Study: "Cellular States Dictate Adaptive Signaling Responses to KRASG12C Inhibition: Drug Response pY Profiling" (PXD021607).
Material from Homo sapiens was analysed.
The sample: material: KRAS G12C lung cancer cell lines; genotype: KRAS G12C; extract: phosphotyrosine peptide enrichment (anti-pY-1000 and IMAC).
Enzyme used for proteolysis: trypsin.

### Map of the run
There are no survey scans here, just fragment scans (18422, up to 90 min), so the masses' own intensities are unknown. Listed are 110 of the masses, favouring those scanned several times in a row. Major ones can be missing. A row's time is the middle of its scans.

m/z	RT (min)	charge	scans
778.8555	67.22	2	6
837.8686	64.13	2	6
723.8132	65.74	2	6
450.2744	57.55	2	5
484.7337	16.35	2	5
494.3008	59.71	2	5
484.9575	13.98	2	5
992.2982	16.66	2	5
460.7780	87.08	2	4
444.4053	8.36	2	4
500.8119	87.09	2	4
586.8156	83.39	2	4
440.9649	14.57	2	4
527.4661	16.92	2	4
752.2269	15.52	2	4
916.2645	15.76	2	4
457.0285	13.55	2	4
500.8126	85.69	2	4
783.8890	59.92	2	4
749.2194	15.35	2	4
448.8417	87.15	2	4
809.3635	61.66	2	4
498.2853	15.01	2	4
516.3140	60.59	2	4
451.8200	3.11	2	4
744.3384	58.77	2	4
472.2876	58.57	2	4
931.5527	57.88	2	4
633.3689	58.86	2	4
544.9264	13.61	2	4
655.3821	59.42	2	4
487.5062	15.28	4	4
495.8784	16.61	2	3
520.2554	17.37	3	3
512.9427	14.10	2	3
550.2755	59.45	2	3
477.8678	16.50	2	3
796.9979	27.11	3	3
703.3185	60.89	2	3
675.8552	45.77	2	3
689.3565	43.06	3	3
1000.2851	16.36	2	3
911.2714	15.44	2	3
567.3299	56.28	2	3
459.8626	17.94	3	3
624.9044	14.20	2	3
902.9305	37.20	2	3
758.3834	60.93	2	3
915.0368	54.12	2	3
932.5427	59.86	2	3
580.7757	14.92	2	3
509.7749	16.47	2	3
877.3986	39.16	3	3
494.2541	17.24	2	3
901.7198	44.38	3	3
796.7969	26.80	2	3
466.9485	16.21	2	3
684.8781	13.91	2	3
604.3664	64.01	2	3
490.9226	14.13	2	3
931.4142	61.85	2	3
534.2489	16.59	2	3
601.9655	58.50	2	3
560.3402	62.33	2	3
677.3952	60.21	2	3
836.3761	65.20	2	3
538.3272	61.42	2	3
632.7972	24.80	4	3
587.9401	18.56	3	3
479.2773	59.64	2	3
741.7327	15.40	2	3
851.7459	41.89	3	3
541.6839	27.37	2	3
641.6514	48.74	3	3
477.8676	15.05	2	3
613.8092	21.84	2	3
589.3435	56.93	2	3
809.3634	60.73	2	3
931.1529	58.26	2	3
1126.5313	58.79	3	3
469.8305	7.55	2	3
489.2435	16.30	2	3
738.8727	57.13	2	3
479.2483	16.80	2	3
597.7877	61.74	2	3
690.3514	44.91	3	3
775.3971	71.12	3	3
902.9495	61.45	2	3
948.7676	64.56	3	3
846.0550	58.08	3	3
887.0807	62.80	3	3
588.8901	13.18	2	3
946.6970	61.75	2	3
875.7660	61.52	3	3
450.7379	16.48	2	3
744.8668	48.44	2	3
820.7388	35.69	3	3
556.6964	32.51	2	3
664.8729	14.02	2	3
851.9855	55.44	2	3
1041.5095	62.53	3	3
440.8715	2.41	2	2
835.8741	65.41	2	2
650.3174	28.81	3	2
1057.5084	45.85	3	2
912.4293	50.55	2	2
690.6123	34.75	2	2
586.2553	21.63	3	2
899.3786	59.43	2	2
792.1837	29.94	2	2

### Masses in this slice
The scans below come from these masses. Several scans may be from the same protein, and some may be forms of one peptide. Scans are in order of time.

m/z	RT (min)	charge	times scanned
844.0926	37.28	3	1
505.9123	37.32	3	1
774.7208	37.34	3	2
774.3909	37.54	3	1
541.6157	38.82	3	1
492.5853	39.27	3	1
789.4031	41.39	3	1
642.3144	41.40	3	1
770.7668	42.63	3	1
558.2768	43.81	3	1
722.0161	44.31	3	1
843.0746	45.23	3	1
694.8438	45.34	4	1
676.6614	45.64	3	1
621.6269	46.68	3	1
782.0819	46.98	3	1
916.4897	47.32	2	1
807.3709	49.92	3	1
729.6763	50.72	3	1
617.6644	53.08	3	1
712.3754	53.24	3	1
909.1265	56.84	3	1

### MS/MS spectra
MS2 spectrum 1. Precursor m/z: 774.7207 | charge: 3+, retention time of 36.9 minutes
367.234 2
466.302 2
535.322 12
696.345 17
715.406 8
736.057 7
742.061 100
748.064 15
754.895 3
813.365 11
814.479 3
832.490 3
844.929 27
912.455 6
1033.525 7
Assigned peaks:
mz,ion
813.37,y6
696.35,y11 2+
844.93,y14 2+
466.30,b2
754.90,b11 2+
535.32,b3-H3PO4
832.49,b6-H3PO4
912.46,b6-H2O
Peptide call: (+229.16)-HVS(+79.97)PVTPPREVPIY(+79.97)ANR selected as M+1 (0.90)
From: Disintegrin and metalloproteinase domain-containing protein 9 (ADAM9, Q13443)

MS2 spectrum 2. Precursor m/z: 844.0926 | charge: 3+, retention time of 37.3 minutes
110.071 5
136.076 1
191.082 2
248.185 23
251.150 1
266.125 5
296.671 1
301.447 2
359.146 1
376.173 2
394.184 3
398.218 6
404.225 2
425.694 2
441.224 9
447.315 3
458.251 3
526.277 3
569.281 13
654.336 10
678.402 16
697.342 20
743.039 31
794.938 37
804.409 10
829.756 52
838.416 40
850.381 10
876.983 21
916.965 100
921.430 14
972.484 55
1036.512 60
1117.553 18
Assigned peaks:
mz,ion
697.34,y5
376.17,y6-NH3 2+
1036.51,y9-NH3
136.08,Imm-Y
Peptide call: (+229.16)-QPM(+15.99)VPESLADYITAAYVEMR selected as M+1 (0.55)
From: DNA replication licensing factor MCM7 (MCM7, P33993), if the peptide is right

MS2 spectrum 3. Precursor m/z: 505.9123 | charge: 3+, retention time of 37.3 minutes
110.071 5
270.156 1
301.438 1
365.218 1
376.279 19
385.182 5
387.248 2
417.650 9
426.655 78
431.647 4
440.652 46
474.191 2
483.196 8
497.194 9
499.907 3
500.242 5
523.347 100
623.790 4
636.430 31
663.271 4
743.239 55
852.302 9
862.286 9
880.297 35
Assigned peaks:
mz,ion
376.28,y1
523.35,y2
636.43,y3
387.25,y4 2+
623.79,y7 2+
270.16,b2
385.18,b3
743.24,b5
880.30,b6
440.65,b6 2+
497.19,b7 2+
862.29,b6-H2O
431.65,b6-H2O 2+
852.30,a6
499.91,parent-H2O 3+
110.07,Imm-H
500.24,parent-H2O 3+ isotope
Peptide call: (+42.01)-ARDY(+79.97)DHLFK(+229.16) (0.99)
From: Ras-related protein Rab-35 (RAB35, Q15286)

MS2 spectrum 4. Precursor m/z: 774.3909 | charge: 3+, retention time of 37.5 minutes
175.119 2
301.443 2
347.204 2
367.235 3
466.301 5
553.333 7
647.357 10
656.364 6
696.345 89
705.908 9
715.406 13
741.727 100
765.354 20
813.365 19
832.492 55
Assigned peaks:
mz,ion
175.12,y1
813.37,y6
696.35,y11 2+
367.24,b1
466.30,b2
553.33,b3
832.49,b6-H3PO4
656.36,b10-H3PO4 2+
705.91,b11-H3PO4 2+
741.73,parent-H3PO4 3+
Peptide call: (+229.16)-HVSPVT(+79.97)PPREVPIY(+79.97)ANR (0.85)
From: Disintegrin and metalloproteinase domain-containing protein 9 (ADAM9, Q13443)

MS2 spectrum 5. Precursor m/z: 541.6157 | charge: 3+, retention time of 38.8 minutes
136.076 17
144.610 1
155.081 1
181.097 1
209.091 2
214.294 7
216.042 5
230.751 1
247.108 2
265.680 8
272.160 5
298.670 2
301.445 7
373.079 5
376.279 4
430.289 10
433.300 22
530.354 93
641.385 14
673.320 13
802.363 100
Assigned peaks:
mz,ion
376.28,y1
433.30,y2
530.35,y3
265.68,y3 2+
430.29,b2
673.32,b3
802.36,b4
641.39,y4-NH3
155.08,internal PG
373.08,internal Y(+79.97)E
136.08,Imm-Y
216.04,Imm-Y(ph)
Peptide call: (+229.16)-SIY(+79.97)EYQPGK(+229.16) (0.99)
From: Sorbin and SH3 domain-containing protein 1 (SORBS1, Q9BX66)

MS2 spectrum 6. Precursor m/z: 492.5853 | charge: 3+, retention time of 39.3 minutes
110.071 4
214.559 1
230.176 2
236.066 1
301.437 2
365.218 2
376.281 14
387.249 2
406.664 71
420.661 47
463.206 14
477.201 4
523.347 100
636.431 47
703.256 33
Compared with scan 3, this peptide measures about 39.98 Da lighter. Recurring here: scan 3's y1, y2, y3 and y4 2+. Moved by the same mass, divided by the ion's charge: scan 3's b5 to 703.26 (b3 here), b6 2+ to 420.66 (b4 2+ here), b7 2+ to 477.20 (b5 2+ here).
Assigned peaks:
mz,ion
376.28,y1
523.35,y2
636.43,y3
387.25,y4 2+
703.26,b3
420.66,b4 2+
477.20,b5 2+
110.07,Imm-H
Peptide call: (+229.16)-DY(+79.97)DHLFK(+229.16) (0.95)
From: Ras-related protein Rab-35 (RAB35, Q15286)

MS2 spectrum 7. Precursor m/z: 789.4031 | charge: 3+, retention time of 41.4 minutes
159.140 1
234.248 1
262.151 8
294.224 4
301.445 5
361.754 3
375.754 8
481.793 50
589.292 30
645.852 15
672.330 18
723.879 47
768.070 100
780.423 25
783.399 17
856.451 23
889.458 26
Assigned peaks:
mz,ion
262.15,y2
589.29,y5
375.75,b2 2+
481.79,b4 2+
723.88,b7 2+
780.42,b8 2+
889.46,b10 2+
856.45,y8-CH4SO
768.07,parent-CH4SO 3+
783.40,parent-H2O 3+
Peptide call: (+229.16)-K(+229.16)YPDY(+79.97)IQIAM(+15.99)PTESR (0.90)
From: Phosphatidylcholine:ceramide cholinephosphotransferase 2 (SGMS2, Q8NHU3)

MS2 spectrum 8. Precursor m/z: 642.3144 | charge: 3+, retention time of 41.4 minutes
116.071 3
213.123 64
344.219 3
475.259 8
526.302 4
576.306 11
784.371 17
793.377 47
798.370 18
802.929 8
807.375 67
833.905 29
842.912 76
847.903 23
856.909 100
Assigned peaks:
mz,ion
116.07,y1
213.12,y2
344.22,b1
475.26,b2
576.31,b3
807.38,b11 2+
856.91,b12 2+
798.37,b11-H2O 2+
847.90,b12-H2O 2+
Peptide call: (+229.16)-NMTPYRSPPPY(+79.97)VPP (0.45) or (+229.16)-NMTPY(+79.97)RSPPPYVPP (0.45)
The fragments leave the site open.
From: Dystroglycan 1 (DAG1, Q14118)

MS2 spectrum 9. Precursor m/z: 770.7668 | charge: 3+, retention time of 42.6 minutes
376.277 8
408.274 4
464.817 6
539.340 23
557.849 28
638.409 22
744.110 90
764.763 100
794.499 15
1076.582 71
Assigned peaks:
mz,ion
376.28,y1
539.34,y2
638.41,y3
794.50,y5
408.27,b3 2+
464.82,b4 2+
557.85,b6 2+
764.76,parent-NH3 3+
Peptide call: (+229.16)-VEK(+229.16)IGEGTY(+79.97)GVVYK(+229.16) selected as M+1 (0.95) or (+229.16)-VEK(+229.16)IGEGT(+79.97)YGVVYK(+229.16) selected as M+1 (0.05)
The fragments leave the site open.
From: Cyclin-dependent kinase 2 (CDK2, P24941) (or a close relative)

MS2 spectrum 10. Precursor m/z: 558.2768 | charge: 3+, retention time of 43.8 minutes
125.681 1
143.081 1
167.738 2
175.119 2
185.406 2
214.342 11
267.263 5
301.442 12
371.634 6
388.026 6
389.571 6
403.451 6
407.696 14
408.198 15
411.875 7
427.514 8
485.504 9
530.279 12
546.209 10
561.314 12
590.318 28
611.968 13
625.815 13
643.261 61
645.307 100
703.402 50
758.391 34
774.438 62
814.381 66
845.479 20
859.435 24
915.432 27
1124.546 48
Assigned peaks:
mz,ion
175.12,y1
546.21,y4
643.26,y5
590.32,b3
703.40,b4
774.44,b5
845.48,b6
Peptide call: (+229.16)-C(+57.02)SILAAANPAY(+79.97)GR (0.99)
From: DNA replication licensing factor MCM7 (MCM7, P33993)

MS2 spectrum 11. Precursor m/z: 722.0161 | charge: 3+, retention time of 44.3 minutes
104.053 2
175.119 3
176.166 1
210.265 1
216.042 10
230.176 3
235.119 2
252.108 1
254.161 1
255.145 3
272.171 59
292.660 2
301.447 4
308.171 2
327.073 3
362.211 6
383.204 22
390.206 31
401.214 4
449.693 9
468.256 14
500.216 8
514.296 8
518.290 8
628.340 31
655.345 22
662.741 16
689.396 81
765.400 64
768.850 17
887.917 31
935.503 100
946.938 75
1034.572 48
Assigned peaks:
mz,ion
175.12,y1
272.17,y2
401.21,y3
514.30,y4
628.34,y5
765.40,y6
383.20,y6 2+
935.50,y8
468.26,y8 2+
1034.57,y9
887.92,y15 2+
655.35,b4
768.85,b11 2+
946.94,b14 2+
254.16,y2-H2O
255.15,y2-NH3
252.11,internal HN
308.17,internal GLH
104.05,Imm-M
216.04,Imm-Y(ph)
Peptide call: (+229.16)-C(+57.02)PPAY(+79.97)TMVGLHNLEPR (0.99)
From: Inactive tyrosine-protein kinase PRAG1 (PRAG1, Q86YV5)

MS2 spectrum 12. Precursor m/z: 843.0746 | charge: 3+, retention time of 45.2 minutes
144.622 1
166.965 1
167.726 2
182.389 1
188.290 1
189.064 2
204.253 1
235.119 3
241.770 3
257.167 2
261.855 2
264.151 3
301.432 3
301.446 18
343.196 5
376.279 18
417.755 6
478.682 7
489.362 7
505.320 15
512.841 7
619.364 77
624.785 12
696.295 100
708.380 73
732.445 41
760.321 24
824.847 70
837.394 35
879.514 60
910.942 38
Assigned peaks:
mz,ion
376.28,y1
505.32,y2
619.36,y3
732.45,y4
879.51,y5
343.20,b4 2+
696.30,b9 2+
760.32,b10 2+
824.85,b11 2+
837.39,parent-NH3 3+
Peptide call: (+229.16)-SPRDY(+79.97)SNFDQEFLNEK(+229.16) (0.95)
From: Protein kinase C delta type (PRKCD, Q05655)

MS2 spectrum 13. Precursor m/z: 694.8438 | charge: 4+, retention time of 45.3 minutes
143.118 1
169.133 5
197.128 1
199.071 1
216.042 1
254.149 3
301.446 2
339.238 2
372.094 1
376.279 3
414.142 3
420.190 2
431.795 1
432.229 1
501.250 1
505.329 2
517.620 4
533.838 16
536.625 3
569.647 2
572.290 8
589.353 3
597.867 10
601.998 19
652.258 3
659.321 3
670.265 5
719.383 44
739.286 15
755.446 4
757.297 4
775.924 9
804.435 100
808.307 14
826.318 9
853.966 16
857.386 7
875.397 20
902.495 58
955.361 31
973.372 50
Assigned peaks:
mz,ion
376.28,y1
431.80,y3 2+
505.33,y4 2+
533.84,y5 2+
597.87,y6 2+
719.38,y7 2+
775.92,y8 2+
517.62,y8 3+
804.44,y9 2+
536.63,y9 3+
853.97,y10 2+
569.65,y10 3+
902.50,y11 2+
602.00,y11 3+
432.23,b2
670.27,b4
757.30,b5
973.37,b7
589.35,y6-NH3 2+
501.25,b3-H3PO4
572.29,b4-H3PO4
652.26,b4-H2O
659.32,b5-H3PO4
739.29,b5-H2O
826.32,b6-H2O
875.40,b7-H3PO4
955.36,b7-H2O
169.13,internal PV-CO
197.13,internal PV
254.15,internal PVG
372.09,internal Y(+79.97)Q
414.14,internal GIY(+79.97)
216.04,Imm-Y(ph)
Peptide call: (+229.16)-SDS(+79.97)ASSEPVGIY(+79.97)QGFEK(+229.16)K(+229.16) (0.85) or (+229.16)-S(+79.97)DSASSEPVGIY(+79.97)QGFEK(+229.16)K(+229.16) (0.10)
The fragments leave the site open.
From: Protein kinase C delta type (PRKCD, Q05655)

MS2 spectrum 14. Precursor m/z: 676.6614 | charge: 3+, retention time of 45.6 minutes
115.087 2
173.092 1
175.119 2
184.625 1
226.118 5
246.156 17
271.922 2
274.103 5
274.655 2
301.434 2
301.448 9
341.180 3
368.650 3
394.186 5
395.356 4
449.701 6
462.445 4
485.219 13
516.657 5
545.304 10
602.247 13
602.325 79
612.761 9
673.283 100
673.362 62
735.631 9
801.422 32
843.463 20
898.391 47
Assigned peaks:
mz,ion
175.12,y1
246.16,y2
545.30,y5
602.33,y6
673.36,y7
843.46,y9
602.25,b2
673.28,b3
898.39,b5
173.09,internal AT
226.12,internal PQ
274.10,internal TDG
Peptide call: (+229.16)-Y(+79.97)EAPQATDGLAGALDAR (0.99)
From: Target of Myb1 membrane trafficking protein (TOM1, O60784)

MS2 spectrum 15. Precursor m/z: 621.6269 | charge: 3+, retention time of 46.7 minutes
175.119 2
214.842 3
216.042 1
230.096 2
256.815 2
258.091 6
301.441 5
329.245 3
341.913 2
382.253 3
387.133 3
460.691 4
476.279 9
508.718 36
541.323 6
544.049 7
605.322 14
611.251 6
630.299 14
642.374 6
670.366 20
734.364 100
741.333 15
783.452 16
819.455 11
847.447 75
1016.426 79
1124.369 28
Assigned peaks:
mz,ion
175.12,y1
630.30,y4
1016.43,y7
508.72,y7 2+
329.25,b1
476.28,b2
605.32,b3
734.36,b4
847.45,b5
741.33,y5-H2O
541.32,b3-CH4SO
670.37,b4-CH4SO
783.45,b5-CH4SO
819.46,a5
230.10,internal PC(+57.02)-CO
258.09,internal PC(+57.02)
387.13,internal PC(+57.02)E
216.04,Imm-Y(ph)
Peptide call: (+229.16)-VM(+15.99)EEIPC(+57.02)EIY(+79.97)VR (0.99)
From: Neuropilin and tolloid-like protein 2 (NETO2, Q8NC67)

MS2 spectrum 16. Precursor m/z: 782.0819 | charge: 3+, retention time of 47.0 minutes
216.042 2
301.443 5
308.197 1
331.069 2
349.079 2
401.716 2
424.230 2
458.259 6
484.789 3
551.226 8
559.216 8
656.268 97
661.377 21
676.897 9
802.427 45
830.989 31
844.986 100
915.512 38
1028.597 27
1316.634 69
Assigned peaks:
mz,ion
349.08,y2
559.22,y4
656.27,y5
1316.63,y12
802.43,b6
915.51,b7
1028.60,b8
676.90,b11 2+
844.99,b15 2+
331.07,y2-H2O
308.20,internal PPL
551.23,internal PPLY(+79.97)
216.04,Imm-Y(ph)
Peptide call: (+229.16)-VSSQGNLIPARPAPAPPLY(+79.97)S (0.90)
From: Disintegrin and metalloproteinase domain-containing protein 9 (ADAM9, Q13443)

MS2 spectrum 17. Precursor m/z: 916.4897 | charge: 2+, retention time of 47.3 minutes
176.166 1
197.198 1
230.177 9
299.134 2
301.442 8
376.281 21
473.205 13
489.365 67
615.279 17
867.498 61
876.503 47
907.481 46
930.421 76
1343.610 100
Assigned peaks:
mz,ion
376.28,y1
489.37,y2
473.21,b1
615.28,b3
930.42,b6
1343.61,b10
867.50,parent-H3PO4 2+
907.48,parent-H2O 2+
Peptide call: (+229.16)-Y(+79.97)AALSDQGLDIK(+229.16) (0.90)
From: Palladin (PALLD, Q8WX93)

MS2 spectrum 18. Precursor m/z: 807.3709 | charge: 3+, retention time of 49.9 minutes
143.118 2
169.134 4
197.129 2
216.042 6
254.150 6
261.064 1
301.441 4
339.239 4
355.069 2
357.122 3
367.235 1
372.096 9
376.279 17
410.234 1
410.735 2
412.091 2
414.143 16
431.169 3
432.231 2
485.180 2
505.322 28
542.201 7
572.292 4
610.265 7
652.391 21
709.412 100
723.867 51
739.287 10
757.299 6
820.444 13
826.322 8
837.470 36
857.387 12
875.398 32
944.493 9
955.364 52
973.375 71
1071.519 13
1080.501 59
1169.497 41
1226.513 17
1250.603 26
Assigned peaks:
mz,ion
376.28,y1
505.32,y2
652.39,y3
709.41,y4
837.47,y5
1080.50,y6
1250.60,y8
723.87,y10 2+
432.23,b2
757.30,b5
973.38,b7
1169.50,b9
1226.51,b10
820.44,y5-NH3
410.23,y5-H2O 2+
572.29,b4-H3PO4
739.29,b5-H2O
826.32,b6-H2O
875.40,b7-H3PO4
955.36,b7-H2O
1071.52,b9-H3PO4
169.13,internal PV-CO
197.13,internal PV
254.15,internal PVG
357.12,internal IY(+79.97)
367.24,internal PVGI
372.10,internal Y(+79.97)Q
414.14,internal GIY(+79.97)
485.18,internal IY(+79.97)Q
542.20,internal GIY(+79.97)Q
610.27,internal PVGIY(+79.97)
216.04,Imm-Y(ph)
410.74,y5-H2O 2+ isotope
Peptide call: (+229.16)-SDS(+79.97)ASSEPVGIY(+79.97)QGFEK(+229.16) selected as M+1 (0.90) or (+229.16)-SDSAS(+79.97)SEPVGIY(+79.97)QGFEK(+229.16) selected as M+1 (0.05)
The fragments leave the site open.
From: Protein kinase C delta type (PRKCD, Q05655)

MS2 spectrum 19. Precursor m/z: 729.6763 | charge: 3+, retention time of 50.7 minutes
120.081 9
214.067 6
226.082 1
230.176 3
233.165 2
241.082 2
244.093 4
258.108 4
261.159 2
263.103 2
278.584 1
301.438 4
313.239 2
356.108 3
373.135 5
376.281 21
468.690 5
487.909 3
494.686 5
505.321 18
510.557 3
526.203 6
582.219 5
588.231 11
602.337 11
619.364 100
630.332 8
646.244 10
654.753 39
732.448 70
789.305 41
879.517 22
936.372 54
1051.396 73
Compared with scan 12, this peptide measures about 340.19 Da lighter. Shared peaks include that scan's y1, y2, y3, y4 and y5.
Assigned peaks:
mz,ion
376.28,y1
505.32,y2
619.36,y3
732.45,y4
879.52,y5
588.23,b2
789.31,b4
936.37,b5
1051.40,b6
602.34,y3-NH3
233.17,internal FL-CO
244.09,internal DQ
258.11,internal QE
261.16,internal FL
263.10,internal FD
373.14,internal DQE
120.08,Imm-F
Peptide call: (+229.16)-DY(+79.97)SNFDQEFLNEK(+229.16) (0.99)
From: Protein kinase C delta type (PRKCD, Q05655)

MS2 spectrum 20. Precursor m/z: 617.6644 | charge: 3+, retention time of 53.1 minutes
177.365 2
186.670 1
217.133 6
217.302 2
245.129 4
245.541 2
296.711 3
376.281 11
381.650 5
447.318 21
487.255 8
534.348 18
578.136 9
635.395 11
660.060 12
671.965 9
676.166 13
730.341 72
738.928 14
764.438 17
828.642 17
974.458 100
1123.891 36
Assigned peaks:
mz,ion
376.28,y1
447.32,y2
534.35,y3
635.40,y4
764.44,y5
730.34,b4
974.46,b6
217.13,internal PF-CO
245.13,internal PF
487.26,internal PFIE
Peptide call: (+229.16)-SY(+79.97)GIPFIETSAK(+229.16) (0.99)
From: GTPase KRas (KRAS, P01116) (or a close relative)

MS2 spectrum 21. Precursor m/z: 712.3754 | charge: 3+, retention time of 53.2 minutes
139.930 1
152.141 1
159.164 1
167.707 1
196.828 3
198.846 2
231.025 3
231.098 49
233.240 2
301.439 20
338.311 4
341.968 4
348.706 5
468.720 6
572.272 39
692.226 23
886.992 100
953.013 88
Assigned peaks:
mz,ion
231.10,y2
572.27,b2
886.99,b11 2+
Peptide call: (+229.16)-Y(+79.97)VPPPPK(+229.16)LNIDMPD selected as M+1 (0.60)
From: Transmembrane protein 185B (TMEM185B, Q9H7F4), if the peptide is right

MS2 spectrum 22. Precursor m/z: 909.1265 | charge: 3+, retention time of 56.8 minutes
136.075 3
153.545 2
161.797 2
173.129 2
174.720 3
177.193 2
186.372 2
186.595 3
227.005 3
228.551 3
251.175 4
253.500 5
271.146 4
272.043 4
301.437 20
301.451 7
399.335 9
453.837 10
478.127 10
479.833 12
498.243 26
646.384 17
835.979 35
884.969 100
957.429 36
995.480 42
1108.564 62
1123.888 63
Assigned peaks:
mz,ion
957.43,y8
995.48,b7
1108.56,b8
884.97,b15 2+
835.98,b15-H3PO4 2+
136.08,Imm-Y
Peptide call: (+229.16)-VS(+79.97)SQGNLIPARPAPAPPLY(+79.97)SSLT (0.30) or (+229.16)-VSS(+79.97)QGNLIPARPAPAPPLY(+79.97)SSLT (0.25)
The fragments leave the site open.
From: Disintegrin and metalloproteinase domain-containing protein 9 (ADAM9, Q13443), if the peptide is right

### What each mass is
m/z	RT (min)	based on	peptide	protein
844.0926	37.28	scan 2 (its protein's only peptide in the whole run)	(+229.16)-QPM(+15.99)VPESLADYITAAYVEMR selected as M+1 (uncertain)	MCM7, if the peptide is right (rests on one peptide)
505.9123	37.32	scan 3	(+42.01)-ARDY(+79.97)DHLFK(+229.16)	RAB35
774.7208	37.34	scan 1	(+229.16)-HVS(+79.97)PVTPPREVPIY(+79.97)ANR selected as M+1	ADAM9
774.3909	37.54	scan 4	(+229.16)-HVSPVT(+79.97)PPREVPIY(+79.97)ANR	ADAM9
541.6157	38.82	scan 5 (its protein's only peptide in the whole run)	(+229.16)-SIY(+79.97)EYQPGK(+229.16)	SORBS1 (rests on one peptide)
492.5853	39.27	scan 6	(+229.16)-DY(+79.97)DHLFK(+229.16)	RAB35
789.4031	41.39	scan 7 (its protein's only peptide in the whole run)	(+229.16)-K(+229.16)YPDY(+79.97)IQIAM(+15.99)PTESR	SGMS2 (rests on one peptide)
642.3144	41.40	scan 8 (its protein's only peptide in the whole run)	(+229.16)-NMTPYRSPPPY(+79.97)VPP (site uncertain)	DAG1 (rests on one peptide)
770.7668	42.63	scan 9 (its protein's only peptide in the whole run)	(+229.16)-VEK(+229.16)IGEGTY(+79.97)GVVYK(+229.16) selected as M+1 (site uncertain)	CDK2 (or a close relative) (rests on one peptide)
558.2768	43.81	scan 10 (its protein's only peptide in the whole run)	(+229.16)-C(+57.02)SILAAANPAY(+79.97)GR	MCM7 (rests on one peptide)
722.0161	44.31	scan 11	(+229.16)-C(+57.02)PPAY(+79.97)TMVGLHNLEPR	PRAG1
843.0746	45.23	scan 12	(+229.16)-SPRDY(+79.97)SNFDQEFLNEK(+229.16)	PRKCD
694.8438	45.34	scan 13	(+229.16)-SDS(+79.97)ASSEPVGIY(+79.97)QGFEK(+229.16)K(+229.16) (site uncertain)	PRKCD
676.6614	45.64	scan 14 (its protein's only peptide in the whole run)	(+229.16)-Y(+79.97)EAPQATDGLAGALDAR	TOM1 (rests on one peptide)
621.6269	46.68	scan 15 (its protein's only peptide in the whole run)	(+229.16)-VM(+15.99)EEIPC(+57.02)EIY(+79.97)VR	NETO2 (rests on one peptide)
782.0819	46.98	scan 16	(+229.16)-VSSQGNLIPARPAPAPPLY(+79.97)S	ADAM9
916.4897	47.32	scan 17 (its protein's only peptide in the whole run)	(+229.16)-Y(+79.97)AALSDQGLDIK(+229.16)	PALLD (rests on one peptide)
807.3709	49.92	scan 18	(+229.16)-SDS(+79.97)ASSEPVGIY(+79.97)QGFEK(+229.16) selected as M+1 (site uncertain)	PRKCD
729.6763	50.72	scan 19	(+229.16)-DY(+79.97)SNFDQEFLNEK(+229.16)	PRKCD
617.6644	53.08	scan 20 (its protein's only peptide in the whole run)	(+229.16)-SY(+79.97)GIPFIETSAK(+229.16)	KRAS (or a close relative) (rests on one peptide)
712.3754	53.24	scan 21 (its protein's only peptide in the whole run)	(+229.16)-Y(+79.97)VPPPPK(+229.16)LNIDMPD selected as M+1 (uncertain)	TMEM185B, if the peptide is right (rests on one peptide)
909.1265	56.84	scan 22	(+229.16)-VS(+79.97)SQGNLIPARPAPAPPLY(+79.97)SSLT (only a guess)	ADAM9, if the peptide is right

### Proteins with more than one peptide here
- Scans 1, 4 and 16: 2 peptides of Disintegrin and metalloproteinase domain-containing protein 9 (ADAM9, Q13443). These scans cover residues 756-772 and 797-816 of its 819 residues. Scan 22 may belong here too.
- Scans 3 and 6: 2 peptides of Ras-related protein Rab-35 (RAB35, Q15286). These scans cover residues 2-10 of its 201 residues.
- Scans 12, 13, 18 and 19: 4 peptides of Protein kinase C delta type (PRKCD, Q05655). These scans cover residues 302-319 and 626-641 of its 676 residues.